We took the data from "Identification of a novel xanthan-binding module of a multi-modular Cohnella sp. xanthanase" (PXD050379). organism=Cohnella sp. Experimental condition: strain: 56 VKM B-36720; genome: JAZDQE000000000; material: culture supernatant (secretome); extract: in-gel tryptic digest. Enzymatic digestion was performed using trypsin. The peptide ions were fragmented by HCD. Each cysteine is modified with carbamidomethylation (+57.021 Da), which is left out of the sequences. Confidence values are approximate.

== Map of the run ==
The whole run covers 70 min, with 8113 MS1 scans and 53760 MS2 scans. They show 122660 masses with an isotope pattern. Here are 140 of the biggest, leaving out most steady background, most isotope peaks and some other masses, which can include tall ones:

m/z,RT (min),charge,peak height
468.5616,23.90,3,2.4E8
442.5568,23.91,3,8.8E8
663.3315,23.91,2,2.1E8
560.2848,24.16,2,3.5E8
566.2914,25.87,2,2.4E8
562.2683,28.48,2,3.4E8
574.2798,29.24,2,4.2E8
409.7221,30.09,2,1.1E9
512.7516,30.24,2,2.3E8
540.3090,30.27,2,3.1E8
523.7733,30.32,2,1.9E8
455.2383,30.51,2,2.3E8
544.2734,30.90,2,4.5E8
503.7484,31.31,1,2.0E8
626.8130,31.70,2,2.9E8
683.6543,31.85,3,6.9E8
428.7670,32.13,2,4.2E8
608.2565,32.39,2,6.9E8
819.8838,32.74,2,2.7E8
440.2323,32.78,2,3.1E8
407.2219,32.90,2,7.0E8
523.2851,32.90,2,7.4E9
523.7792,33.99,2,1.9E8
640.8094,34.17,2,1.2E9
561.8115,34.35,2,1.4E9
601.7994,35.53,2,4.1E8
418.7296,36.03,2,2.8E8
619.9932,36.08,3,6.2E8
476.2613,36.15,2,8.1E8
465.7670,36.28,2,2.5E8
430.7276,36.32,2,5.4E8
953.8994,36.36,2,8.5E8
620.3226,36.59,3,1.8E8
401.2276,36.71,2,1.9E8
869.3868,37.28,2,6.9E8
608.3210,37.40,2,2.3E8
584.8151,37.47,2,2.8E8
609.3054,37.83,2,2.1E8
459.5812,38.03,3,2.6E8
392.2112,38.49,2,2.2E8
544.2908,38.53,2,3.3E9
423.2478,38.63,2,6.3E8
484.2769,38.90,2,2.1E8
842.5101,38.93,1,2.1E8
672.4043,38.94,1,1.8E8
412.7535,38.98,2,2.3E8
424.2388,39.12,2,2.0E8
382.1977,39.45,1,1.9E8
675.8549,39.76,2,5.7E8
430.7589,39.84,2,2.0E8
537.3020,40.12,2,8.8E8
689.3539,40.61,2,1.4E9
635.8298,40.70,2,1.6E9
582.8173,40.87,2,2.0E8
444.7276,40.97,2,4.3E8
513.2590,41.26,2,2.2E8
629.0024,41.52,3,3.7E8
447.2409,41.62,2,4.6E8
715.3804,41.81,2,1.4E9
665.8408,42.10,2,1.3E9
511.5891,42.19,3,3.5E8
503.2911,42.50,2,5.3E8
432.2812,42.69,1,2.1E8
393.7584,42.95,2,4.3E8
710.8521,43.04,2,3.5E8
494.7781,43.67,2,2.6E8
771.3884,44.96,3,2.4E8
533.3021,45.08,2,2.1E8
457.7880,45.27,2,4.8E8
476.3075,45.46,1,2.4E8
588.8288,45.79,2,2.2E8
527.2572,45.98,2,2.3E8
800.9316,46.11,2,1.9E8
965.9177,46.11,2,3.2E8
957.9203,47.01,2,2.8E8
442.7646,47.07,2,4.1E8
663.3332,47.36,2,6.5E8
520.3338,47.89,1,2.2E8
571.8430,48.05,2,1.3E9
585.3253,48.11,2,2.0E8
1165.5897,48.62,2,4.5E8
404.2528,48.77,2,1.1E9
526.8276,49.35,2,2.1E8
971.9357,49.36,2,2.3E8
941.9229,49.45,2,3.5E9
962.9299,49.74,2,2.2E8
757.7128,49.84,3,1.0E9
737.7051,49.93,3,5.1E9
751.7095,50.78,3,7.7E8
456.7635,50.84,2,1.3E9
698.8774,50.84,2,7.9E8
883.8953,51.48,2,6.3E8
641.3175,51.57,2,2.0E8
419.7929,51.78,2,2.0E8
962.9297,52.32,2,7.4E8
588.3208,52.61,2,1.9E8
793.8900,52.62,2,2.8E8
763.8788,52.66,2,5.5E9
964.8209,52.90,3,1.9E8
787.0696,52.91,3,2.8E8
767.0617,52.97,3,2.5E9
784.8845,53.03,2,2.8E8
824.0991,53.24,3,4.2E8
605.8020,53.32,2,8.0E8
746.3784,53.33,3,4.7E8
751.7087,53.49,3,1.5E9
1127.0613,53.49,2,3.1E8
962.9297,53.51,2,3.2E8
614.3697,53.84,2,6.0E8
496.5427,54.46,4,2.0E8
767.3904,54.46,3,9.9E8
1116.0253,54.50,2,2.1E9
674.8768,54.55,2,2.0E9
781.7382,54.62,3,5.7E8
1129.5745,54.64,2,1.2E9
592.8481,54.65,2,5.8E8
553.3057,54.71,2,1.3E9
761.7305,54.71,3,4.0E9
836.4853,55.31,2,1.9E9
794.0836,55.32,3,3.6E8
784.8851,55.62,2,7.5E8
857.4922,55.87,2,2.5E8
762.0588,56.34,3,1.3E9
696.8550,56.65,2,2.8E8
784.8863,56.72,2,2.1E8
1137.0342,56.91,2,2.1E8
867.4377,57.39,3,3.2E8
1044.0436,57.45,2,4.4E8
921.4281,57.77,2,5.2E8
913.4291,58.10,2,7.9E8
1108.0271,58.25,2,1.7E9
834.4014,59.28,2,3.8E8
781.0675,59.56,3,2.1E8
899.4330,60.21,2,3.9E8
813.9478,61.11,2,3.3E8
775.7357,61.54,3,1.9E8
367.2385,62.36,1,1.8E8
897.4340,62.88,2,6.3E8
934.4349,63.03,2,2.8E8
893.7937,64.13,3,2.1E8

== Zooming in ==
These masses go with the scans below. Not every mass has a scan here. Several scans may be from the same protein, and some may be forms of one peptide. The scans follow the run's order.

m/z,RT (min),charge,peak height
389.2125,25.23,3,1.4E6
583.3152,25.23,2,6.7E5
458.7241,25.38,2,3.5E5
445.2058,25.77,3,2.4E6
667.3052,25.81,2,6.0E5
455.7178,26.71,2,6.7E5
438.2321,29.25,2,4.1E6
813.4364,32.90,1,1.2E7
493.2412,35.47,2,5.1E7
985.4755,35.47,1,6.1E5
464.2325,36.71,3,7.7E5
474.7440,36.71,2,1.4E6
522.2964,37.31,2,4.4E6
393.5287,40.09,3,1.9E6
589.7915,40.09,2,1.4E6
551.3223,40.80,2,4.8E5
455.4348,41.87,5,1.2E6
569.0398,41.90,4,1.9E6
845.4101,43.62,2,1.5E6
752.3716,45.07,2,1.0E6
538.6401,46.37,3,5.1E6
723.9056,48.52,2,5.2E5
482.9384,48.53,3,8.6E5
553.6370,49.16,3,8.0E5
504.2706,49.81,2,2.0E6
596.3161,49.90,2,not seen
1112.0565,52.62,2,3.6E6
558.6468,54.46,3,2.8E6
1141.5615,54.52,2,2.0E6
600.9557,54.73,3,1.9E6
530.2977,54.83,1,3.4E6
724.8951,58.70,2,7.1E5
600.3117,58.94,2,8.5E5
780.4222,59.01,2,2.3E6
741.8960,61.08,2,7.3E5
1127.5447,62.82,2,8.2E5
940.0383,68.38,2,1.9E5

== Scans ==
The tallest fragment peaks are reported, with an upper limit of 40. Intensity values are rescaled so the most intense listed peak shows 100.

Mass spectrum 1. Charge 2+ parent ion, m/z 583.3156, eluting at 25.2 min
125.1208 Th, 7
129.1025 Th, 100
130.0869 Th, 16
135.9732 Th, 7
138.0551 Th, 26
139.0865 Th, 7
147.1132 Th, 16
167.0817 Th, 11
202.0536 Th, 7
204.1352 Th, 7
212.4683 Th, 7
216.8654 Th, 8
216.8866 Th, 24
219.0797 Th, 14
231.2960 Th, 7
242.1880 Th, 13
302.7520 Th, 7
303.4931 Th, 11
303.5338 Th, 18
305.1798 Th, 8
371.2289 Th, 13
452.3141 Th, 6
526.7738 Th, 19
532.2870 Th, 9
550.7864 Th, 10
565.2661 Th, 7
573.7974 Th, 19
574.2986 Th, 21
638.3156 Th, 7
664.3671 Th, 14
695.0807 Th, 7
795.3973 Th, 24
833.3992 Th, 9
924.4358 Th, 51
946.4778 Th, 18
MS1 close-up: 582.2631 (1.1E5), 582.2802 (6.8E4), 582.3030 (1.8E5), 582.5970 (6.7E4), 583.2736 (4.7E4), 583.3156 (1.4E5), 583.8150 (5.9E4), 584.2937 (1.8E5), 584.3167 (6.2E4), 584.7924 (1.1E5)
Plausible peptides:
#1 LKEFQQSTGK (confidence 90%)
Peaks accounted for:
mz,ion
147.11,y1
204.14,y2
305.18,y3
795.40,y7
924.44,y8
526.77,y9^2
242.19,b2
371.23,b3
129.10,y1-18
130.09,y1-17
574.30,precursor-18^2

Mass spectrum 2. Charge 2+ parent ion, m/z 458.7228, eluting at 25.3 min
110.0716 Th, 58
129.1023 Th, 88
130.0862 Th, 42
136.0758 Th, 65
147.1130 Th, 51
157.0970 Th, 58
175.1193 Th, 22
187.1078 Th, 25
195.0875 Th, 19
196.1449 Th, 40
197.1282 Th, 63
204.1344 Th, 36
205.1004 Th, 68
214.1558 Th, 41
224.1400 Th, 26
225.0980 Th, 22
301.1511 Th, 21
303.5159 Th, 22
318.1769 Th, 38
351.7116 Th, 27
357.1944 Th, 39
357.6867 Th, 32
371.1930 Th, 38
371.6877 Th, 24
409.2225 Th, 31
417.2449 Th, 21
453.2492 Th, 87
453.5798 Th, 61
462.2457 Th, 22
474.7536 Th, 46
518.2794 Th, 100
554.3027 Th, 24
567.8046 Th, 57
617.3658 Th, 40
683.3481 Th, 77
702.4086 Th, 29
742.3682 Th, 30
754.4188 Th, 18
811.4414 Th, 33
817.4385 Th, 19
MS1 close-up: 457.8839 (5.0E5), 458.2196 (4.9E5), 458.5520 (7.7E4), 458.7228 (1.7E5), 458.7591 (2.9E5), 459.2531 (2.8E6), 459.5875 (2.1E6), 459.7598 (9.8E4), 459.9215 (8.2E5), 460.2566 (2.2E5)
Plausible peptides:
#1 TMEEHLR with an M+1 precursor (confidence 65%)
Peaks accounted for:
mz,ion
175.12,y1
554.30,y4
683.35,y5
205.10,a2
110.07,imm H

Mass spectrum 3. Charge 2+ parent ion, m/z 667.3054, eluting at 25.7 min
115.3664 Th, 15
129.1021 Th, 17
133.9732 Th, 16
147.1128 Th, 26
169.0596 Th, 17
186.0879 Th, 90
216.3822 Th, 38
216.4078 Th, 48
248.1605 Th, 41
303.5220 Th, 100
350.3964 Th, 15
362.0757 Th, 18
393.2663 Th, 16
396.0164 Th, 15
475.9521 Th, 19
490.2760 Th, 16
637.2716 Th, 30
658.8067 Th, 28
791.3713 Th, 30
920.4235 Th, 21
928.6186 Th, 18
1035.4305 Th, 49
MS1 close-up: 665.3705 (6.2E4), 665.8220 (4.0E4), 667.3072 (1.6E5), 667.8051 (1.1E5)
Plausible peptides:
#1 ANIDEHDYQTK (confidence 99%)
Peaks accounted for:
mz,ion
147.11,y1
248.16,y2
791.37,y6
920.42,y7
1035.43,y8
186.09,b2
129.10,y1-18
169.06,b2-17

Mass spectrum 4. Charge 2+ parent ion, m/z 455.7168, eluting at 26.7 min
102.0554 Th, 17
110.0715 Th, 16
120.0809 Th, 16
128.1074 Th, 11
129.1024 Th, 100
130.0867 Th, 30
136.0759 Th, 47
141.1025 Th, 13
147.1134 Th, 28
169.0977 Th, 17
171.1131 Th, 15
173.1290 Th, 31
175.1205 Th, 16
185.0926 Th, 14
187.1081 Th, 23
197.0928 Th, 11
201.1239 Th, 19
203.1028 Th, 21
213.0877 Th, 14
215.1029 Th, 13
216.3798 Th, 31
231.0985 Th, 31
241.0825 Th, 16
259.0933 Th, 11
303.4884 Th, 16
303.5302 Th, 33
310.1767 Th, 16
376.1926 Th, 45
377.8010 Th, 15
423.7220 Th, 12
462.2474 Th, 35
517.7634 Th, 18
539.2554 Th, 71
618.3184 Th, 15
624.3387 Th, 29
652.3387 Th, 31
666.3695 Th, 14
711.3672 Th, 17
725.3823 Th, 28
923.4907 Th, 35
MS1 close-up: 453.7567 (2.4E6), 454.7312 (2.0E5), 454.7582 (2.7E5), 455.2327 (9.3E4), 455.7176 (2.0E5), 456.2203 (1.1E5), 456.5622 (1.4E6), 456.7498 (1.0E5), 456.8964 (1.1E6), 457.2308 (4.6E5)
Plausible peptides:
#1 EEIYSNR (confidence 95%)
Peaks accounted for:
mz,ion
175.12,y1
376.19,y3
539.26,y4
652.34,y5
259.09,b2
241.08,b2-18
102.06,a1
231.10,a2
136.08,imm Y

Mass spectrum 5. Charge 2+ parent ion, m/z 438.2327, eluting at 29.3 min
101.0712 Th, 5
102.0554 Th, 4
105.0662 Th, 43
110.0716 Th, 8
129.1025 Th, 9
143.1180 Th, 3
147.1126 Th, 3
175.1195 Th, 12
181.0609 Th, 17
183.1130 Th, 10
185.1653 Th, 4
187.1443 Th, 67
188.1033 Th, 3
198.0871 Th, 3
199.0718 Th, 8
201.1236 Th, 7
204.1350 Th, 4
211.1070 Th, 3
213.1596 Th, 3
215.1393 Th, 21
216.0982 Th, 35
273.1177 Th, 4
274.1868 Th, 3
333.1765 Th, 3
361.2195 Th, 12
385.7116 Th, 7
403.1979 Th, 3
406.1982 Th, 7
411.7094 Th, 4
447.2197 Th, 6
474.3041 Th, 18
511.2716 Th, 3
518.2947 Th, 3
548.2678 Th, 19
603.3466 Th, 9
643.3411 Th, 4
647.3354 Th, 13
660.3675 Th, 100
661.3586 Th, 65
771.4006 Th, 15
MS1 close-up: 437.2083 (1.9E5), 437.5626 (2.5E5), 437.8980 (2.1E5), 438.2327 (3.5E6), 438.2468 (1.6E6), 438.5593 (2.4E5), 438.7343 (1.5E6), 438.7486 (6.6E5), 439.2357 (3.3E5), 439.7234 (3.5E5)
Plausible peptides:
#1 SQGELSVR (confidence 99%)
Peaks accounted for:
mz,ion
175.12,y1
274.19,y2
361.22,y3
474.30,y4
603.35,y5
660.37,y6
216.10,b2
273.12,b3
643.34,y6-17
771.40,y7-17
385.71,y7-18^2
198.09,b2-18
199.07,b2-17
188.10,a2
183.11,int(LS-18)
201.12,int(LS)
101.07,imm Q
102.06,imm E

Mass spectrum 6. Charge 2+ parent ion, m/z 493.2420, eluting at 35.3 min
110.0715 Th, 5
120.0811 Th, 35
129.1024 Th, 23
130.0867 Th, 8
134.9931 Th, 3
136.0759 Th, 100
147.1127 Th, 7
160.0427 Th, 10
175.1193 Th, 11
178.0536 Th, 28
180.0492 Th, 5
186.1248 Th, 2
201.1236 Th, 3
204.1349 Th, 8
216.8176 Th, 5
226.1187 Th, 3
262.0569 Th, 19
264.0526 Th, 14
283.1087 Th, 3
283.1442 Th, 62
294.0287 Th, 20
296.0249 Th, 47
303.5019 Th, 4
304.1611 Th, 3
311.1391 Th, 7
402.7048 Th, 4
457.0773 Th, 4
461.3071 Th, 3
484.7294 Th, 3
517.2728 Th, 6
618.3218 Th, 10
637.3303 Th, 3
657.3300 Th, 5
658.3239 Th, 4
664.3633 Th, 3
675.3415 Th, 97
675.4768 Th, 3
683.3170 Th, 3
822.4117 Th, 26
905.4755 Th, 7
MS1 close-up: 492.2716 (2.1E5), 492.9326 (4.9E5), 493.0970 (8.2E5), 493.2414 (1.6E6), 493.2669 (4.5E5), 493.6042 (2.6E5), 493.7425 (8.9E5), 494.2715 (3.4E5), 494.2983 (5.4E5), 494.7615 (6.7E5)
Plausible peptides:
#1 YFGTNVER (confidence 99%)
Peaks accounted for:
mz,ion
175.12,y1
304.16,y2
517.27,y4
618.32,y5
675.34,y6
822.41,y7
311.14,b2
657.33,y6-18
402.70,y7-18^2
283.14,a2
484.73,precursor-17^2
120.08,imm F
136.08,imm Y

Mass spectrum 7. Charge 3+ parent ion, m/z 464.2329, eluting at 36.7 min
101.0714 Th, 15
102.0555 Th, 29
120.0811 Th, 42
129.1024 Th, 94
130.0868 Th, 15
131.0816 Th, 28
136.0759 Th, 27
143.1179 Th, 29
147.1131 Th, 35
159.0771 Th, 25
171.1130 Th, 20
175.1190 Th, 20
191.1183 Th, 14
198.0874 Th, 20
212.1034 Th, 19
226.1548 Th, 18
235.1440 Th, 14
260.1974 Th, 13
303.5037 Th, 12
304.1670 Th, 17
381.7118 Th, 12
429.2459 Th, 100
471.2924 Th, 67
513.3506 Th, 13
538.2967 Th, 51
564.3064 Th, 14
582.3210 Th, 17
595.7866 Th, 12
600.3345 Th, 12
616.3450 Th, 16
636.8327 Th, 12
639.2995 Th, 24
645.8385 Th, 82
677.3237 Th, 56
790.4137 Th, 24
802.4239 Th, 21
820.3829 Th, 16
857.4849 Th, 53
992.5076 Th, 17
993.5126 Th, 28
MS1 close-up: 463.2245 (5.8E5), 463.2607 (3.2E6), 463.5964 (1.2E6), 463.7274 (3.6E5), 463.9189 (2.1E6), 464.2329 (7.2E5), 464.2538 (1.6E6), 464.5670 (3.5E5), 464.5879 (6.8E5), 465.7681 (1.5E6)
Plausible peptides:
#1 LSDCLCEPIRK (confidence 90%)
Peaks accounted for:
mz,ion
147.11,y1
513.35,y4
802.42,y6
595.79,y9^2
639.30,y10^2
129.10,y1-18
130.09,y1-17
102.06,imm E
Likely co-fragmented peptide: VYREEIEPNLK (3+, m/z 463.92): y2 260.20, y4 471.29, y5 600.33, b5 677.32, b6 790.41

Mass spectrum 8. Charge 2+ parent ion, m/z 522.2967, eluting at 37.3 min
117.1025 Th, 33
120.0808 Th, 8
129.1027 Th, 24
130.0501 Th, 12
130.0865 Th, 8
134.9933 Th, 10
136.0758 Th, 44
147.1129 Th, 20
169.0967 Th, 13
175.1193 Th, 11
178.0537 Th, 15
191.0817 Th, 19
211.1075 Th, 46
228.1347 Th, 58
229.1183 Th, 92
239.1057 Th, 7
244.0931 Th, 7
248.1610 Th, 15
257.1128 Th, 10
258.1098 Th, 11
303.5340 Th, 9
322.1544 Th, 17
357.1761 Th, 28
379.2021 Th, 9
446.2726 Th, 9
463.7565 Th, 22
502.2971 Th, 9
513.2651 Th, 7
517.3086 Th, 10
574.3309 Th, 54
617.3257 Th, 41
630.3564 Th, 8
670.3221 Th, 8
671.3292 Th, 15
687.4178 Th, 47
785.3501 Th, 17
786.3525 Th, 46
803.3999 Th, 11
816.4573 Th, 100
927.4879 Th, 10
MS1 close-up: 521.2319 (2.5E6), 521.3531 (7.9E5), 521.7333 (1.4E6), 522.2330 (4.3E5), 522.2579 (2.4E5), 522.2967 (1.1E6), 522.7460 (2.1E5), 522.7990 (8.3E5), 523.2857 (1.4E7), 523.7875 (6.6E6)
Plausible peptides:
#1 VQELGAAISR (confidence 99%)
Peaks accounted for:
mz,ion
175.12,y1
446.27,y4
517.31,y5
574.33,y6
687.42,y7
816.46,y8
228.13,b2
357.18,b3
927.49,y9-17
463.76,y9-18^2
211.11,b2-17
258.11,int(QE)

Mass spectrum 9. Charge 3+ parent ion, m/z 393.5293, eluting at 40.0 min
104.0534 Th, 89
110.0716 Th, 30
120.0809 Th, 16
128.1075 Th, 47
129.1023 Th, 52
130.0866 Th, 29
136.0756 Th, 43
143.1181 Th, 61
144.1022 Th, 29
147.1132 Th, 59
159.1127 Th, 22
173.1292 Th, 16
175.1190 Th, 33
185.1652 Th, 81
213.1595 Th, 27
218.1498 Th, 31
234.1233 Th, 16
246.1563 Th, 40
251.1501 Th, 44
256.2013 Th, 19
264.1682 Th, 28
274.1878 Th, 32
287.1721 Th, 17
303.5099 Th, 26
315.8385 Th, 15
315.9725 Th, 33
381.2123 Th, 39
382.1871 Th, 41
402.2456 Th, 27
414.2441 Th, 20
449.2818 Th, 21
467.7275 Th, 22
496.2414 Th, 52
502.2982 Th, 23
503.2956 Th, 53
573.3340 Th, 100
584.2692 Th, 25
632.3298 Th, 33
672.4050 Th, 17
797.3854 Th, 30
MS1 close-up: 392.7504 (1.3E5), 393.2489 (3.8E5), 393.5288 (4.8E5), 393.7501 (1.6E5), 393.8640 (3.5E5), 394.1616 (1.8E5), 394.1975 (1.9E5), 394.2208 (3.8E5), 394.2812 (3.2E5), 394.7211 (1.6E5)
Plausible peptides:
#1 MLHMAVDYAK (confidence 99%)
Peaks accounted for:
mz,ion
147.11,y1
218.15,y2
381.21,y3
496.24,y4
797.39,y7
467.73,y8^2
382.19,b3
584.27,b5
129.10,y1-18
130.09,y1-17
104.05,imm M
110.07,imm H
136.08,imm Y

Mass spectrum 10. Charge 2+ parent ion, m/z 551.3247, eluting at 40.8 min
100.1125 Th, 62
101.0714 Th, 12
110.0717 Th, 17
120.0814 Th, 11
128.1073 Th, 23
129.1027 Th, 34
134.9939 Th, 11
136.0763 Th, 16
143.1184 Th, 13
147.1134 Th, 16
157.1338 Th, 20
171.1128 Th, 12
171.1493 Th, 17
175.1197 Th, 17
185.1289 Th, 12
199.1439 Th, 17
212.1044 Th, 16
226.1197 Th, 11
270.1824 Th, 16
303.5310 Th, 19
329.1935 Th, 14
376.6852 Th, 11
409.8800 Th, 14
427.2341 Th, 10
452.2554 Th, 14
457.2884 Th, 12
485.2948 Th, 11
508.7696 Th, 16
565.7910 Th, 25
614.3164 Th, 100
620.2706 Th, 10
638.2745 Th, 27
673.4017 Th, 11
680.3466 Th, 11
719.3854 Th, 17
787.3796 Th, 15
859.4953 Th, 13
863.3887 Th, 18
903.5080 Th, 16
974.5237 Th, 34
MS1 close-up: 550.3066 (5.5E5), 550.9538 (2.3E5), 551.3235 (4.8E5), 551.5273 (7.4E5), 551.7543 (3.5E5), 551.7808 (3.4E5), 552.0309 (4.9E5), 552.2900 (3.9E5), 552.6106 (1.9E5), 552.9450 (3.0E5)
Plausible peptides:
#1 VVALFDKPGR (confidence 99%)
Peaks accounted for:
mz,ion
175.12,y1
329.19,y3
457.29,y4
719.39,y6
903.51,y8
452.26,y8^2
199.14,b2
270.18,b3
171.15,a2
120.08,imm F

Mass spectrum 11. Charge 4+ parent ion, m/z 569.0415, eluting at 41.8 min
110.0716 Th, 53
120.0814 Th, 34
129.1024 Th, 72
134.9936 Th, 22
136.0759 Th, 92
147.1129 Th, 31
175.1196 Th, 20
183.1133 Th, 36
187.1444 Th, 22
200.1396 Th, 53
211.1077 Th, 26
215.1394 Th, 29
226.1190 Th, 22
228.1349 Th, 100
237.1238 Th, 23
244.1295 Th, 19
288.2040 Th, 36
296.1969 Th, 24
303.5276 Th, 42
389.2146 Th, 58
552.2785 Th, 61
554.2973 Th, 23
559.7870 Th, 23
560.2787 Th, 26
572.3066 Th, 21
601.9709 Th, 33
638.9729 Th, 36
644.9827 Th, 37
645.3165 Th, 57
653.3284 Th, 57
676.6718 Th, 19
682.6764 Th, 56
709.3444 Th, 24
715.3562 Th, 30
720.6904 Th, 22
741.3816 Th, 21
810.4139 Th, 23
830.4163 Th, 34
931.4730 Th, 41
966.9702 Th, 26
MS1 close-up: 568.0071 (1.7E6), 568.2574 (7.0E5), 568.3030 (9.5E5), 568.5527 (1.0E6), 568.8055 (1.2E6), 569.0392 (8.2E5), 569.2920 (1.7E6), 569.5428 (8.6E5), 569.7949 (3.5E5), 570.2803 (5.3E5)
Plausible peptides:
#1 LNIEANHATLAGHTFEHELR (confidence 99%)
Peaks accounted for:
mz,ion
175.12,y1
288.20,y2
554.30,y4
830.42,y6
931.47,y7
741.38,y13^2
601.97,y16^3
966.97,y17^2
644.98,y17^3
682.68,y18^3
720.69,y19^3
228.13,b2
211.11,b2-17
200.14,a2
187.14,int(TL-28)
215.14,int(TL)
110.07,imm H
120.08,imm F
645.32,y17^3 M+1

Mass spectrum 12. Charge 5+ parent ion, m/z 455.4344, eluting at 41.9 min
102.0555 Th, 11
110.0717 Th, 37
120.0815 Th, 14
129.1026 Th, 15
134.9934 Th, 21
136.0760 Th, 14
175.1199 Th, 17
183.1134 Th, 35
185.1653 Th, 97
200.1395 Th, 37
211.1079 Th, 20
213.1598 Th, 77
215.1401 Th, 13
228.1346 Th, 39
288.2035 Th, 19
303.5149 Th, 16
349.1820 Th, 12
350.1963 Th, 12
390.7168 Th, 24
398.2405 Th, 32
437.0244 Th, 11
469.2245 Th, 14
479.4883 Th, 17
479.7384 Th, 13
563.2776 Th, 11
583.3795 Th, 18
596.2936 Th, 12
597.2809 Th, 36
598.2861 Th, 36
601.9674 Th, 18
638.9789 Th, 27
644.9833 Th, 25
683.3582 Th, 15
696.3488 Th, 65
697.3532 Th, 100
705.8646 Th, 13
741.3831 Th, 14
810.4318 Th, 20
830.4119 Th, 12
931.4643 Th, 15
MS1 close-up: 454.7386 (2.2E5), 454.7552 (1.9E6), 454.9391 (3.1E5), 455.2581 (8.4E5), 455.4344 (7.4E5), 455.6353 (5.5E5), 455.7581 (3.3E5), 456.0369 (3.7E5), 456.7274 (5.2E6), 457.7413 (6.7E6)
Same neutral mass as scan 11, at another charge and at about the same time. Recurring here: scan 11's b2, y1, y2, y6, y7, y13^2, y16^3 and y17^3.
Plausible peptides:
#1 LNIEANHATLAGHTFEHELR (confidence 99%)
Peaks accounted for:
mz,ion
175.12,y1
288.20,y2
683.36,y5
830.41,y6
931.46,y7
563.28,y9^2
705.86,y12^2
741.38,y13^2
601.97,y16^3
644.98,y17^3
228.13,b2
697.35,y12-17^2
211.11,b2-17
200.14,a2
102.06,imm E
110.07,imm H
120.08,imm F

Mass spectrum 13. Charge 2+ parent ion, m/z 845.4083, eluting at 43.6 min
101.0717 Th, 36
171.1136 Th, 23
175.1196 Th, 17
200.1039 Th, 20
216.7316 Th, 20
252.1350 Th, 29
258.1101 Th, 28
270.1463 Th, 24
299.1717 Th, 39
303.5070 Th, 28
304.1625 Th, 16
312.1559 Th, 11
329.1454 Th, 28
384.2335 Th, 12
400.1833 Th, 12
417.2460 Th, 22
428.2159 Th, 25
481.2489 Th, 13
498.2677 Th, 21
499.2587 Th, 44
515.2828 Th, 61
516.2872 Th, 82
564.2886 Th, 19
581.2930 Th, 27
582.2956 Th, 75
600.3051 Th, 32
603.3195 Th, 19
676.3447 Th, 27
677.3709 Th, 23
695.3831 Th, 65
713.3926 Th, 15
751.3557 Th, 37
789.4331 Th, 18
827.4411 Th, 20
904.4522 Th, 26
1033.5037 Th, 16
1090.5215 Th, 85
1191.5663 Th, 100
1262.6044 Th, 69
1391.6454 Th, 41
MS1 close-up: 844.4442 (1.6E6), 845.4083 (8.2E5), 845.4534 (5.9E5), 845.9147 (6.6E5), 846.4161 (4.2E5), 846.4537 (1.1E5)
Plausible peptides:
#1 VAQEATGEDLCVIER (confidence 99%)
Peaks accounted for:
mz,ion
175.12,y1
304.16,y2
417.25,y3
676.34,y5
789.43,y6
904.45,y7
1033.50,y8
1090.52,y9
1191.57,y10
1262.60,y11
1391.65,y12
171.11,b2
299.17,b3
428.22,b4
499.26,b5
600.31,b6
751.36,y13-18^2
481.25,b5-18
582.30,b6-18
200.10,int(AQ)
258.11,int(QE)
329.15,int(AQE)
400.18,int(AQEA)
101.07,imm Q

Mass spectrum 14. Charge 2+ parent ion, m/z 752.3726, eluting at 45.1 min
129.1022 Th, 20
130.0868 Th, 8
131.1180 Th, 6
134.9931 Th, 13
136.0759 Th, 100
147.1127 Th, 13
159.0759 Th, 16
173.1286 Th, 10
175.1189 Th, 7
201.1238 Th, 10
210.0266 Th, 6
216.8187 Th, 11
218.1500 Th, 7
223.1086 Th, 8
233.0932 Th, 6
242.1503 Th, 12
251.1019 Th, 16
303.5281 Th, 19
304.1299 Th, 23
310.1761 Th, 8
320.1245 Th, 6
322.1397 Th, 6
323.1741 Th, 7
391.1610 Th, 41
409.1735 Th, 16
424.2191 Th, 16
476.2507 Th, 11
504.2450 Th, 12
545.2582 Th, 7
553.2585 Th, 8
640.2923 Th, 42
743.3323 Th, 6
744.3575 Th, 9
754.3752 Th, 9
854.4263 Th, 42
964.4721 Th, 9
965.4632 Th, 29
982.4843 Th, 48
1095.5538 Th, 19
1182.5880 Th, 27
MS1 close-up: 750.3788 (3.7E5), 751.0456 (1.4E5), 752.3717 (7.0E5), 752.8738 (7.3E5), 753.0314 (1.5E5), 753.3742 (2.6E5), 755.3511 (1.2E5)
Plausible peptides: no peptide assigned

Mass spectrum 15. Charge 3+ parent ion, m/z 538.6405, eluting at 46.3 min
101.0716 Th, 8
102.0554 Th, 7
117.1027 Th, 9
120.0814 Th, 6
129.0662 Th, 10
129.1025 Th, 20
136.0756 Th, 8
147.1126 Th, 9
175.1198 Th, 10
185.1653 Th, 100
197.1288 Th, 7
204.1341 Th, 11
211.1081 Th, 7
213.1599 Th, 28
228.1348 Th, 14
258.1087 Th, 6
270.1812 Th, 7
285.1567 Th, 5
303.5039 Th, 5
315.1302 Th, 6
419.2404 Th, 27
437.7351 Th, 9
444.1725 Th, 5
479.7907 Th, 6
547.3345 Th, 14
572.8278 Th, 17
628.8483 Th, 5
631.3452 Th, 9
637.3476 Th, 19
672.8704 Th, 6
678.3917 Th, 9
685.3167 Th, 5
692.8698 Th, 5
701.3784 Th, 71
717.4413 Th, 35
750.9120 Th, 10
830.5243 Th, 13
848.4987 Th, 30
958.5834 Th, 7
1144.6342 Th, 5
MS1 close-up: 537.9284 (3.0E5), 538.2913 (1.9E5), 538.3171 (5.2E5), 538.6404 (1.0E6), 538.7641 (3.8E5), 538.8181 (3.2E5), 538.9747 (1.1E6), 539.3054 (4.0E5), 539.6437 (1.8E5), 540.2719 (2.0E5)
Plausible peptides:
#1 LVGAEGEQIGIKPFR (confidence 99%)
Peaks accounted for:
mz,ion
175.12,y1
419.24,y3
547.33,y4
717.44,y6
830.52,y7
958.58,y8
479.79,y8^2
572.83,y10^2
637.35,y11^2
672.87,y12^2
701.38,y13^2
750.91,y14^2
213.16,b2
270.18,b3
692.87,y13-17^2
185.17,a2
129.07,int(GA)
228.13,int(VGA)
258.11,int(EQ)
315.13,int(GEQ)
444.17,int(EGEQ)
101.07,imm Q
102.06,imm E
120.08,imm F

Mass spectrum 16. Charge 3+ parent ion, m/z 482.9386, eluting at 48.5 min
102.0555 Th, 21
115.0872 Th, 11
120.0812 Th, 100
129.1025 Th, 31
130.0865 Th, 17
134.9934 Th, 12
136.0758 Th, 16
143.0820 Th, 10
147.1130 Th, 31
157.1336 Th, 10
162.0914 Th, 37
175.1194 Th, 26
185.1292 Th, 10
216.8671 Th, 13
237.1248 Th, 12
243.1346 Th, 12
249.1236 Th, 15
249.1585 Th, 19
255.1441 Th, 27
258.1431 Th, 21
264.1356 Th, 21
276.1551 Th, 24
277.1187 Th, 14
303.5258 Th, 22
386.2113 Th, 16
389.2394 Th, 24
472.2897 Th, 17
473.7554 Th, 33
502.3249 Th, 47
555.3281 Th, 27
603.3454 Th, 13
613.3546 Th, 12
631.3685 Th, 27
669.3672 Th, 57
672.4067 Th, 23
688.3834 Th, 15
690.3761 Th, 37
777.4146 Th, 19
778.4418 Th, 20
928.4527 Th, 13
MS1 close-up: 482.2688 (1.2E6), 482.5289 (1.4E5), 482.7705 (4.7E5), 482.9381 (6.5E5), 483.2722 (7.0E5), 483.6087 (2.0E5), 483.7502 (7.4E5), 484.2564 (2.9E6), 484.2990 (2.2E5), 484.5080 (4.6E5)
Plausible peptides:
#1 VRVEANFELLEK (confidence 99%)
Peaks accounted for:
mz,ion
147.11,y1
276.16,y2
389.24,y3
502.32,y4
631.37,y5
778.44,y6
555.33,b5
669.37,b6
129.10,y1-18
130.09,y1-17
258.14,y2-18
613.35,y5-18
473.76,y8-17^2
928.45,b8-17
243.13,int(EL)
249.12,int(FE-28)
277.12,int(FE)
102.06,imm E
120.08,imm F

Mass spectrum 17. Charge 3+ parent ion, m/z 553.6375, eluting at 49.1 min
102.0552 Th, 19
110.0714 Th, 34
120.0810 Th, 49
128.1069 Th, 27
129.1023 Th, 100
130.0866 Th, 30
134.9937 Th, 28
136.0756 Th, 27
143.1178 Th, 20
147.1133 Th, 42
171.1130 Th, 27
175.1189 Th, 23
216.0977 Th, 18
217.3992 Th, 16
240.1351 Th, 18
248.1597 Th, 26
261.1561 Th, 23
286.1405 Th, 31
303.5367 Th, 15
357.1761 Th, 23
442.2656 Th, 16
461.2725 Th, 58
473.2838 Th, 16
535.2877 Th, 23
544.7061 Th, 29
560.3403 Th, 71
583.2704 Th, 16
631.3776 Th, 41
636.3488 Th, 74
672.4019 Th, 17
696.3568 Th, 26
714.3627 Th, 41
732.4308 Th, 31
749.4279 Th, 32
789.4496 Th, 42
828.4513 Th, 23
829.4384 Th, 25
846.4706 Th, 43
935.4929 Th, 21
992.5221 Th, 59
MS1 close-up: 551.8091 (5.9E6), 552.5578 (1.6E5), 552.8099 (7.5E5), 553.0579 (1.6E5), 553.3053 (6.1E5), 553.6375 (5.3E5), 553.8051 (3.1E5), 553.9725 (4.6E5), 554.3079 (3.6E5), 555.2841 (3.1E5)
Plausible peptides:
#1 EKVDEIVNTAVSLGGK (confidence 99%)
Peaks accounted for:
mz,ion
147.11,y1
261.16,y3
461.27,y5
560.34,y6
631.38,y7
732.43,y8
846.47,y9
714.36,b6
129.10,y1-18
130.09,y1-17
828.45,y9-18
829.44,y9-17
240.14,b2-18
583.27,b5-18
696.36,b6-18
102.06,a1

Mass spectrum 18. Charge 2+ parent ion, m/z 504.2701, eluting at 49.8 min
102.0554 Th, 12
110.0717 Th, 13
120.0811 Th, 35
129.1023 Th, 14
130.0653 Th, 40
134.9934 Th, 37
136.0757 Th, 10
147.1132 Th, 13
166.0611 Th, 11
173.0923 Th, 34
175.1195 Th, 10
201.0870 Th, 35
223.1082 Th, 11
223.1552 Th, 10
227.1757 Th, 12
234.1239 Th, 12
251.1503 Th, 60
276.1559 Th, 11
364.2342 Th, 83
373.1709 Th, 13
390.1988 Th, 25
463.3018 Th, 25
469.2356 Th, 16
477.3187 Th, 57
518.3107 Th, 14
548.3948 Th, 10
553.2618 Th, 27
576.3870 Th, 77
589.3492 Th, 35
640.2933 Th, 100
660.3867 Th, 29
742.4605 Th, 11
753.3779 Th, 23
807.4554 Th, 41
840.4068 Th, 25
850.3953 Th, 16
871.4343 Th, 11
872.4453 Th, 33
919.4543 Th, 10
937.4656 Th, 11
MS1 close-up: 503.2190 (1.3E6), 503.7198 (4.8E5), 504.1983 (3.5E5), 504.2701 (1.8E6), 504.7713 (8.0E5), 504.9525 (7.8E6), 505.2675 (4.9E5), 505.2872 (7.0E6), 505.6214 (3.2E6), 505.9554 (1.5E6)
Plausible peptides:
#1 AEFAAMLVR (confidence 45%)
#2 AEFAAMIVR (confidence 45%)
Leucine and isoleucine cannot be told apart here.
Peaks accounted for (top candidate):
mz,ion
175.12,y1
518.31,y4
589.35,y5
660.39,y6
807.46,y7
201.09,b2
173.09,a2
102.06,imm E
120.08,imm F

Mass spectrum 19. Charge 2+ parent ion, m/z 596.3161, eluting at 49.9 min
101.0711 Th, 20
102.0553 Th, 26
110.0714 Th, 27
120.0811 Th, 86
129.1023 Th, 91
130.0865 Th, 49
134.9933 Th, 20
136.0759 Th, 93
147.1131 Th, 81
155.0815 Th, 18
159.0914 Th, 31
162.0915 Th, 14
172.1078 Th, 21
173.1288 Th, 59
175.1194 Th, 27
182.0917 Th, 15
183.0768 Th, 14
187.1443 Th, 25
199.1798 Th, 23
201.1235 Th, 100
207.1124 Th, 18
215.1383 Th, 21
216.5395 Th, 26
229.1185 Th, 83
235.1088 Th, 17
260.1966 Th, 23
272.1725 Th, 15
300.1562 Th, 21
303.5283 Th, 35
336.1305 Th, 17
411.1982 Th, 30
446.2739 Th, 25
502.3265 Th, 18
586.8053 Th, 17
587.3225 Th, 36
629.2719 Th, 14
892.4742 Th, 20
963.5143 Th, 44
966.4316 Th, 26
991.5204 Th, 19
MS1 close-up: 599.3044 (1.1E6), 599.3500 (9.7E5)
Against scan 16, the neutral mass is about 255.18 Da lighter. Shared peaks include scan 16's y1 and y4. Shifted by that mass: that scan's b5 to 300.16 (b3 here).
Plausible peptides:
#1 VEANFELLEK (confidence 90%)
Peaks accounted for:
mz,ion
147.11,y1
502.33,y4
892.47,y7
963.51,y8
229.12,b2
300.16,b3
129.10,y1-18
130.09,y1-17
201.12,a2
102.06,imm E
120.08,imm F

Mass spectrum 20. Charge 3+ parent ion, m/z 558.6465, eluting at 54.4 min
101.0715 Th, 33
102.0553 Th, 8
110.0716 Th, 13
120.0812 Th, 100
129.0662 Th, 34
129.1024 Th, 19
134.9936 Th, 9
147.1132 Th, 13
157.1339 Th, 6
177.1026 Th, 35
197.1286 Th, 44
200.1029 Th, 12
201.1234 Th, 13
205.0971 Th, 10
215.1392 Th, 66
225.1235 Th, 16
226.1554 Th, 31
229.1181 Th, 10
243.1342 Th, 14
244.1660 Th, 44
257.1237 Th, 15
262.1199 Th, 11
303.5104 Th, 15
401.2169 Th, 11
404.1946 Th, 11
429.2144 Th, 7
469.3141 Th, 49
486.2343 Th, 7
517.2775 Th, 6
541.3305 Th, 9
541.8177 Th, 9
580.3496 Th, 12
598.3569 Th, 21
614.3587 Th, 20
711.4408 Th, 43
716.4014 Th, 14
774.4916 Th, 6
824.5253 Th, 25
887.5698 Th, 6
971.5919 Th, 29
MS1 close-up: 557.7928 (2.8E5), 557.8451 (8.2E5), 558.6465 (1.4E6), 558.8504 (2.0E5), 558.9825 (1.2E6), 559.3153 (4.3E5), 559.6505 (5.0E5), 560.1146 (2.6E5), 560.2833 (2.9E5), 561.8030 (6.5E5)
Plausible peptides:
#1 EIGFGAQFLIEPKPK (confidence 99%)
Peaks accounted for:
mz,ion
147.11,y1
244.17,y2
469.31,y4
598.36,y5
711.44,y6
824.53,y7
971.59,y8
614.36,y11^2
716.40,y13^2
243.13,b2
129.10,y1-18
226.16,y2-18
580.35,y5-18
541.82,y9-17^2
225.12,b2-18
429.21,b4-18
486.23,b5-18
102.06,a1
215.14,a2
129.07,int(GA)
177.10,int(GF-28)
200.10,int(AQ)
205.10,int(GF)
257.12,int(GAQ)
262.12,int(GFG)
404.19,int(FGAQ)
101.07,imm Q
120.08,imm F

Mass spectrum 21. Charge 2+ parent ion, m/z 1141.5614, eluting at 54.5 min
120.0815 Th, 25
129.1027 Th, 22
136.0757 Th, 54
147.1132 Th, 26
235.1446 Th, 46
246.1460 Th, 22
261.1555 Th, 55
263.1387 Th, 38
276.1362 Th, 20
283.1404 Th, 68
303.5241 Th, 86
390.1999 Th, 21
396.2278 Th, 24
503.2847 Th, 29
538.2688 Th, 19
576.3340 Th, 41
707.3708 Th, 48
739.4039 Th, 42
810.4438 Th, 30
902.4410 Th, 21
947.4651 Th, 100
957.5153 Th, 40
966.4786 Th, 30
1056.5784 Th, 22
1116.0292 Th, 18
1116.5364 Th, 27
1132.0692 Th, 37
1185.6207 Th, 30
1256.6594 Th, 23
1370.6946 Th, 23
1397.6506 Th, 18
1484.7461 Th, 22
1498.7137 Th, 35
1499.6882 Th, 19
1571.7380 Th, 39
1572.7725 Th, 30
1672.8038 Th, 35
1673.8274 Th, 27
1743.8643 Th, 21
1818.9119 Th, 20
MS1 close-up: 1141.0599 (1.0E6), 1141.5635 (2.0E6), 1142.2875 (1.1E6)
Plausible peptides:
#1 YVFGAATSNNADVFAYSAATIK with an M+1 precursor (confidence 90%)
Peaks accounted for:
mz,ion
147.11,y1
1185.62,y11
1256.66,y12
1370.69,y13
1484.75,y14
1743.86,y17
263.14,b2
538.27,b5
129.10,y1-18
235.14,a2
1132.07,precursor-18^2
276.14,int(FGA)
120.08,imm F
136.08,imm Y

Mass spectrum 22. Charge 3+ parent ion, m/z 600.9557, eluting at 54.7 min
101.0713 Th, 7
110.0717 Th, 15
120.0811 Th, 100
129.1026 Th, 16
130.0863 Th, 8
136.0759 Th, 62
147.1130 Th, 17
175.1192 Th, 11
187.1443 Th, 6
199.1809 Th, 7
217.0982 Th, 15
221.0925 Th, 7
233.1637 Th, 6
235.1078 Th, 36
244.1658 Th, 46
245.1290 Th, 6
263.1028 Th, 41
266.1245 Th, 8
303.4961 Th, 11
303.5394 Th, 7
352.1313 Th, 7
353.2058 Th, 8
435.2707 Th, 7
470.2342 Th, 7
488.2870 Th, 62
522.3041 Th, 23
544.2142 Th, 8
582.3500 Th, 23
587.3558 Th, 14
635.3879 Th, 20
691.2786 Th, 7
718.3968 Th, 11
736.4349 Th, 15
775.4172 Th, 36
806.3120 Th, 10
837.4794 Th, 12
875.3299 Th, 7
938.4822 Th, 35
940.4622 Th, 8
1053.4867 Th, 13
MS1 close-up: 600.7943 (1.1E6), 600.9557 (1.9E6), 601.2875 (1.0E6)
Plausible peptides:
#1 HQYDFDSATTLSFLR (confidence 99%)
Peaks accounted for:
mz,ion
175.12,y1
435.27,y3
522.30,y4
635.39,y5
736.43,y6
837.48,y7
266.12,b2
544.21,b4
691.28,b5
806.31,b6
875.33,b7-18
101.07,imm Q
110.07,imm H
120.08,imm F
136.08,imm Y

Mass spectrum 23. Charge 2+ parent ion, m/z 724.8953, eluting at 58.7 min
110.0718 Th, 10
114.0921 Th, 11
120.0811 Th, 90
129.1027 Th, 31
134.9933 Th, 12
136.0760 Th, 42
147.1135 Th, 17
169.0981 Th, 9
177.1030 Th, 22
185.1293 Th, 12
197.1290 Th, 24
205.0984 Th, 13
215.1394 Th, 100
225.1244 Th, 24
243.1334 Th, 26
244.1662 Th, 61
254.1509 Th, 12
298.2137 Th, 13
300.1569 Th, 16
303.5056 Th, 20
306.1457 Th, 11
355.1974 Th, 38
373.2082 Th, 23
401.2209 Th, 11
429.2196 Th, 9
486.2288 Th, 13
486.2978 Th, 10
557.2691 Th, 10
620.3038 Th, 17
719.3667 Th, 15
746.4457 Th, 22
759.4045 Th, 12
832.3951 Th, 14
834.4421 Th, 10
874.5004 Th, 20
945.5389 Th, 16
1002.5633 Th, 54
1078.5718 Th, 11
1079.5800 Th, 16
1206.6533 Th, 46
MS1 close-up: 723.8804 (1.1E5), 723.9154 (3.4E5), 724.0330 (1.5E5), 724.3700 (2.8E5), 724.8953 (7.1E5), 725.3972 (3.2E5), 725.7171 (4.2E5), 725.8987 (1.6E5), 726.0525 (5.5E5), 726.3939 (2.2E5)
Compared with scan 20, the neutral mass is about 225.14 Da lighter. Recurring here: scan 20's b2, y1 and y2. Shifted by that mass: that scan's y5 to 373.21 (y3 here), y6 to 486.30 (y4 here), y8 to 746.45 (y6 here).
Plausible peptides:
#1 EIGFGAQFLIEPK (confidence 99%)
Peaks accounted for:
mz,ion
147.11,y1
244.17,y2
373.21,y3
486.30,y4
746.45,y6
874.50,y7
945.54,y8
1002.56,y9
1206.65,y11
243.13,b2
300.16,b3
129.10,y1-18
355.20,y3-18
225.12,b2-18
429.22,b4-18
486.23,b5-18
557.27,b6-18
832.40,b8-18
215.14,a2
177.10,int(GF-28)
205.10,int(GF)
120.08,imm F

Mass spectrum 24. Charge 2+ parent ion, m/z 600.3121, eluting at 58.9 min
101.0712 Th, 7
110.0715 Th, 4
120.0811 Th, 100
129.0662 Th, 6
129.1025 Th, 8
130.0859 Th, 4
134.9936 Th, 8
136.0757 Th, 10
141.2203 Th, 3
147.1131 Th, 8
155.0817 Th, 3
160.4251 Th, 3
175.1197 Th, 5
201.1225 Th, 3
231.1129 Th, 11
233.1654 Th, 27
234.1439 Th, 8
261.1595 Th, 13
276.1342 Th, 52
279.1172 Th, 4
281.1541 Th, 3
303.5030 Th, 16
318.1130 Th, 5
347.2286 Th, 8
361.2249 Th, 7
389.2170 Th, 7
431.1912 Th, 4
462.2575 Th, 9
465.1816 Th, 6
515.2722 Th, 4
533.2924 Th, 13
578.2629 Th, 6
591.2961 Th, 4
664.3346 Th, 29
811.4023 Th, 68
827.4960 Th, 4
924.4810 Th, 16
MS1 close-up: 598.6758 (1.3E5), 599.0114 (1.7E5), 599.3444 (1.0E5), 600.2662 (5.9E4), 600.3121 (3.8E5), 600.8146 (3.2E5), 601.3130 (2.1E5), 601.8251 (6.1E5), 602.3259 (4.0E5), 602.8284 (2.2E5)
Plausible peptides:
#1 GAFIFMADLSK (confidence 99%)
Peaks accounted for:
mz,ion
147.11,y1
234.14,y2
347.23,y3
462.26,y4
533.29,y5
664.33,y6
811.40,y7
924.48,y8
129.07,b2
276.13,b3
389.22,b4
129.10,y1-18
130.09,y1-17
101.07,a2
361.22,a4
591.30,precursor-18^2
201.12,int(LS)
233.17,int(FI-28)
261.16,int(FI)
279.12,int(FM)
318.11,int(MAD)
465.18,int(FMAD)
120.08,imm F

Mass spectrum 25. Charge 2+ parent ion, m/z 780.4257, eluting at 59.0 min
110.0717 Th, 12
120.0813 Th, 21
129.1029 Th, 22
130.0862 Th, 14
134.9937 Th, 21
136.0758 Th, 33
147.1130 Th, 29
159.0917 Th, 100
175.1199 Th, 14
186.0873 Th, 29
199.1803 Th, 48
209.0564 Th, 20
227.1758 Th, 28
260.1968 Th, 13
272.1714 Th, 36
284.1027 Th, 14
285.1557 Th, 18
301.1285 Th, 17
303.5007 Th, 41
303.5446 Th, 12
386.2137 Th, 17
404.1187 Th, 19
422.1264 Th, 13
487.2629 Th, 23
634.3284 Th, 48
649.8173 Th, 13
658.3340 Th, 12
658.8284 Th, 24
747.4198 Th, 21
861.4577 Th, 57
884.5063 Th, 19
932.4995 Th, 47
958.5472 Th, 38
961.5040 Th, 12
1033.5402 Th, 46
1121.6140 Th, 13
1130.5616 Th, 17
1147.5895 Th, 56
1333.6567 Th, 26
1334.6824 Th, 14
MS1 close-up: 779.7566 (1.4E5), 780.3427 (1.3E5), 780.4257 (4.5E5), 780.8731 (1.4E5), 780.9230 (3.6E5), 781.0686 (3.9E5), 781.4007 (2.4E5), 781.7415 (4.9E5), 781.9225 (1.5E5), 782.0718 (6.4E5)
Plausible peptides:
#1 LLWNTANLFTNPR (confidence 99%)
Peaks accounted for:
mz,ion
175.12,y1
272.17,y2
386.21,y3
487.26,y4
634.33,y5
747.42,y6
861.46,y7
932.50,y8
1033.54,y9
1147.59,y10
1333.66,y11
227.18,b2
1130.56,y10-17
658.33,y11-18^2
658.83,y11-17^2
199.18,a2
186.09,int(AN)
301.13,int(WN)
120.08,imm F
159.09,imm W

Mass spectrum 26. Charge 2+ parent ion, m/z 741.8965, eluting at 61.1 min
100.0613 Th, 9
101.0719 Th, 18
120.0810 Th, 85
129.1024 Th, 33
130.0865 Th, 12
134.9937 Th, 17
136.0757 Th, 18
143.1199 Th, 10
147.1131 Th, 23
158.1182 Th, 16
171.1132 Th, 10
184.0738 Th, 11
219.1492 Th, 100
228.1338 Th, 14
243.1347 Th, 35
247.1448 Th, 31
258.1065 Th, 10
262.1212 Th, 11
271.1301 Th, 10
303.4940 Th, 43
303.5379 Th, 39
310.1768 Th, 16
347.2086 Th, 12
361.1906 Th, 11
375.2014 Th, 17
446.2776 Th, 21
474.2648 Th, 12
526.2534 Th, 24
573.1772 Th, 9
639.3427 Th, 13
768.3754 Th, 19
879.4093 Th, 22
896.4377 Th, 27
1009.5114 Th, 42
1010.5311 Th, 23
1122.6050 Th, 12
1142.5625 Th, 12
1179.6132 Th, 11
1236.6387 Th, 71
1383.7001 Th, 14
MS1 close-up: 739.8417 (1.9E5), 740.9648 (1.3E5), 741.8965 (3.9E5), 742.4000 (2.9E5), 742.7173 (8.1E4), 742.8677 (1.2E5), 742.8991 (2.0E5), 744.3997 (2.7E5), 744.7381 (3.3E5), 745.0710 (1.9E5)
Plausible peptides:
#1 VFGGLLQEITDYK (confidence 99%)
Peaks accounted for:
mz,ion
147.11,y1
310.18,y2
526.25,y4
639.34,y5
768.38,y6
896.44,y7
1009.51,y8
1122.61,y9
1179.61,y10
1236.64,y11
1383.70,y12
247.14,b2
361.19,b4
474.26,b5
129.10,y1-18
130.09,y1-17
879.41,y7-17
219.15,a2
446.28,a5
143.12,int(GL-28)
171.11,int(GL)
228.13,int(GGL)
243.13,int(EI)
258.11,int(QE)
262.12,int(FGG)
375.20,int(FGGL)
101.07,imm Q
120.08,imm F
136.08,imm Y

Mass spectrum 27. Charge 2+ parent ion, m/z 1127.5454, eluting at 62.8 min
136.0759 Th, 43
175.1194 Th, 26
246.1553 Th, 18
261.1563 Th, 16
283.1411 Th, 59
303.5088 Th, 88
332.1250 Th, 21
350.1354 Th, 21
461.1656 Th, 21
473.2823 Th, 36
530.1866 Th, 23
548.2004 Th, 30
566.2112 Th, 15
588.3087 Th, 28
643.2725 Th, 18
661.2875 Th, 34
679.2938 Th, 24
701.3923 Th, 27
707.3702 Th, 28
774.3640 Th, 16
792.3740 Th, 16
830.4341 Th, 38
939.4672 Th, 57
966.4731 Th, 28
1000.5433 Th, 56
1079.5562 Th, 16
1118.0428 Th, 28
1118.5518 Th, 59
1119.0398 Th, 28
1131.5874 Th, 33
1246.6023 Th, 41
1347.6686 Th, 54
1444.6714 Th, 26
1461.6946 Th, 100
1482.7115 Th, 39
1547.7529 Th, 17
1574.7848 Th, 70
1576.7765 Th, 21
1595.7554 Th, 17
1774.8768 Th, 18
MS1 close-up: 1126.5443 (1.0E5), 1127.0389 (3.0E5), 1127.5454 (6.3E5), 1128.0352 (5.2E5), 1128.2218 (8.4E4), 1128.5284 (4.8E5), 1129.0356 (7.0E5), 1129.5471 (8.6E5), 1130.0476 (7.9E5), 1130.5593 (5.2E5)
Plausible peptides:
#1 EGYESLLNTDMGLELDNLAR with an M+1 precursor (confidence 99%)
Peaks accounted for:
mz,ion
175.12,y1
246.16,y2
473.28,y4
588.31,y5
701.39,y6
830.43,y7
1000.54,y9
1131.59,y10
1246.60,y11
1347.67,y12
1461.69,y13
1574.78,y14
1774.88,y16
350.14,b3
566.21,b5
679.29,b6
792.37,b7
1444.67,y13-17
332.13,b3-18
461.17,b4-18
548.20,b5-18
661.29,b6-18
774.36,b7-18
1118.04,precursor-18^2
136.08,imm Y
1118.55,precursor-18^2 M+1

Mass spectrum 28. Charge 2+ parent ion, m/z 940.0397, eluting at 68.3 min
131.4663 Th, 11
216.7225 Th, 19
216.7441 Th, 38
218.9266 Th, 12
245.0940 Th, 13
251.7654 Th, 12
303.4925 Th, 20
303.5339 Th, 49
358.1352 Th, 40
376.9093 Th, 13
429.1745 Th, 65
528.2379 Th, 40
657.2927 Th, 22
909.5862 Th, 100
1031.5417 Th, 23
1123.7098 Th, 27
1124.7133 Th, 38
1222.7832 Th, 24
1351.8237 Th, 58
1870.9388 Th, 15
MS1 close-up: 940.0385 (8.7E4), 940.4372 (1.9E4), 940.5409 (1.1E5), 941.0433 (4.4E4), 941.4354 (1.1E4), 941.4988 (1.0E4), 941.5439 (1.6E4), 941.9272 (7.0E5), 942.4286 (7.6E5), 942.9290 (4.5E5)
Plausible peptides: unidentified

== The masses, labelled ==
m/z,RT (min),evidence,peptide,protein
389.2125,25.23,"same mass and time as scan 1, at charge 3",LKEFQQSTGK,xylA
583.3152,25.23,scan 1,LKEFQQSTGK,xylA
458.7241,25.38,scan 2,TMEEHLR with an M+1 precursor (uncertain),"xylA, if the peptide is right"
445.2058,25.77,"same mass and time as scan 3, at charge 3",ANIDEHDYQTK,infC
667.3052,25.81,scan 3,ANIDEHDYQTK,infC
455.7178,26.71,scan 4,EEIYSNR,hpt
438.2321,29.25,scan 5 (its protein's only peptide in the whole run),SQGELSVR,Extracellular solute-binding protein (A0ABT6TI53) (rests on one peptide)
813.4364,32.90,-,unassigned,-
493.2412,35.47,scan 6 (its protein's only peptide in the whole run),YFGTNVER,Uncharacterized protein DUF4309 (A0A3D9INP4) (rests on one peptide)
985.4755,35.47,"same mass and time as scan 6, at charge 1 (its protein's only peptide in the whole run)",YFGTNVER,Uncharacterized protein DUF4309 (A0A3D9INP4) (rests on one peptide)
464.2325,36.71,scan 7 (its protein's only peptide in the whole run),LSDCLCEPIRK,Tail tape measure protein (A0ABT6TQD1) (rests on one peptide)
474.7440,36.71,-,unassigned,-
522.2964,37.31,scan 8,VQELGAAISR,a variant or close relative of hpt
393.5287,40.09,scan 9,MLHMAVDYAK,xylA
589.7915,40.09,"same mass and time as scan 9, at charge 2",MLHMAVDYAK,xylA
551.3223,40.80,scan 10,VVALFDKPGR,hpt
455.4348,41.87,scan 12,LNIEANHATLAGHTFEHELR,xylA
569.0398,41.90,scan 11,LNIEANHATLAGHTFEHELR,xylA
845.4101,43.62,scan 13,VAQEATGEDLCVIER,infC
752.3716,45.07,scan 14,unassigned,-
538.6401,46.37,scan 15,LVGAEGEQIGIKPFR,infC
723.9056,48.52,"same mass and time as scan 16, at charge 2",VRVEANFELLEK,xylA
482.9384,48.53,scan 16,VRVEANFELLEK,xylA
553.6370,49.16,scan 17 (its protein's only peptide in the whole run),EKVDEIVNTAVSLGGK,Glyoxalase/Bleomycin resistance-like N-terminal domain-containing protein (A0A3D9JMA9) (rests on one peptide)
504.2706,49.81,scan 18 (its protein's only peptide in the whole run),AEFAAMLVR (I or L uncertain),S-layer family protein (A0A3D9JNK4) (rests on one peptide)
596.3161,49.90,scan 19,VEANFELLEK,xylA
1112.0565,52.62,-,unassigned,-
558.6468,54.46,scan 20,EIGFGAQFLIEPKPK,xylA
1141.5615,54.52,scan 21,YVFGAATSNNADVFAYSAATIK with an M+1 precursor,xylA
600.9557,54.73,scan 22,HQYDFDSATTLSFLR,xylA
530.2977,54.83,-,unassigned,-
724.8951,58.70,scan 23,EIGFGAQFLIEPK,xylA
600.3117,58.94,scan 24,GAFIFMADLSK,hpt
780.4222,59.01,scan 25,LLWNTANLFTNPR,xylA
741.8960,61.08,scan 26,VFGGLLQEITDYK,Uncharacterized protein (A0ABT6TSE8)
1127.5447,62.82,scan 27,EGYESLLNTDMGLELDNLAR with an M+1 precursor,xylA
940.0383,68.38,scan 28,unassigned,-

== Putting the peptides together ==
- Scans 1, 9, 11, 12, 16, 19, 20, 21, 22, 23, 25 and 27: 11 peptides of Xylose isomerase (xylA, A0ABT6TN86, Cohnella hashimotonis). These scans cover residues 79-90, 124-133, 135-169, 190-234, 239-253 and 263-282 of its 439 residues. Scan 2 may belong here too.
- Scans 3, 13 and 15: 3 peptides of Translation initiation factor IF-3 (infC, A0ABT6TK21, Cohnella hashimotonis). These scans cover residues 12-26, 86-96 and 134-148 of its 167 residues.
- Scans 4, 8, 10 and 24: 4 peptides of Hypoxanthine phosphoribosyltransferase (hpt, A0ABT6TS70, Cohnella hashimotonis) or of its close relatives.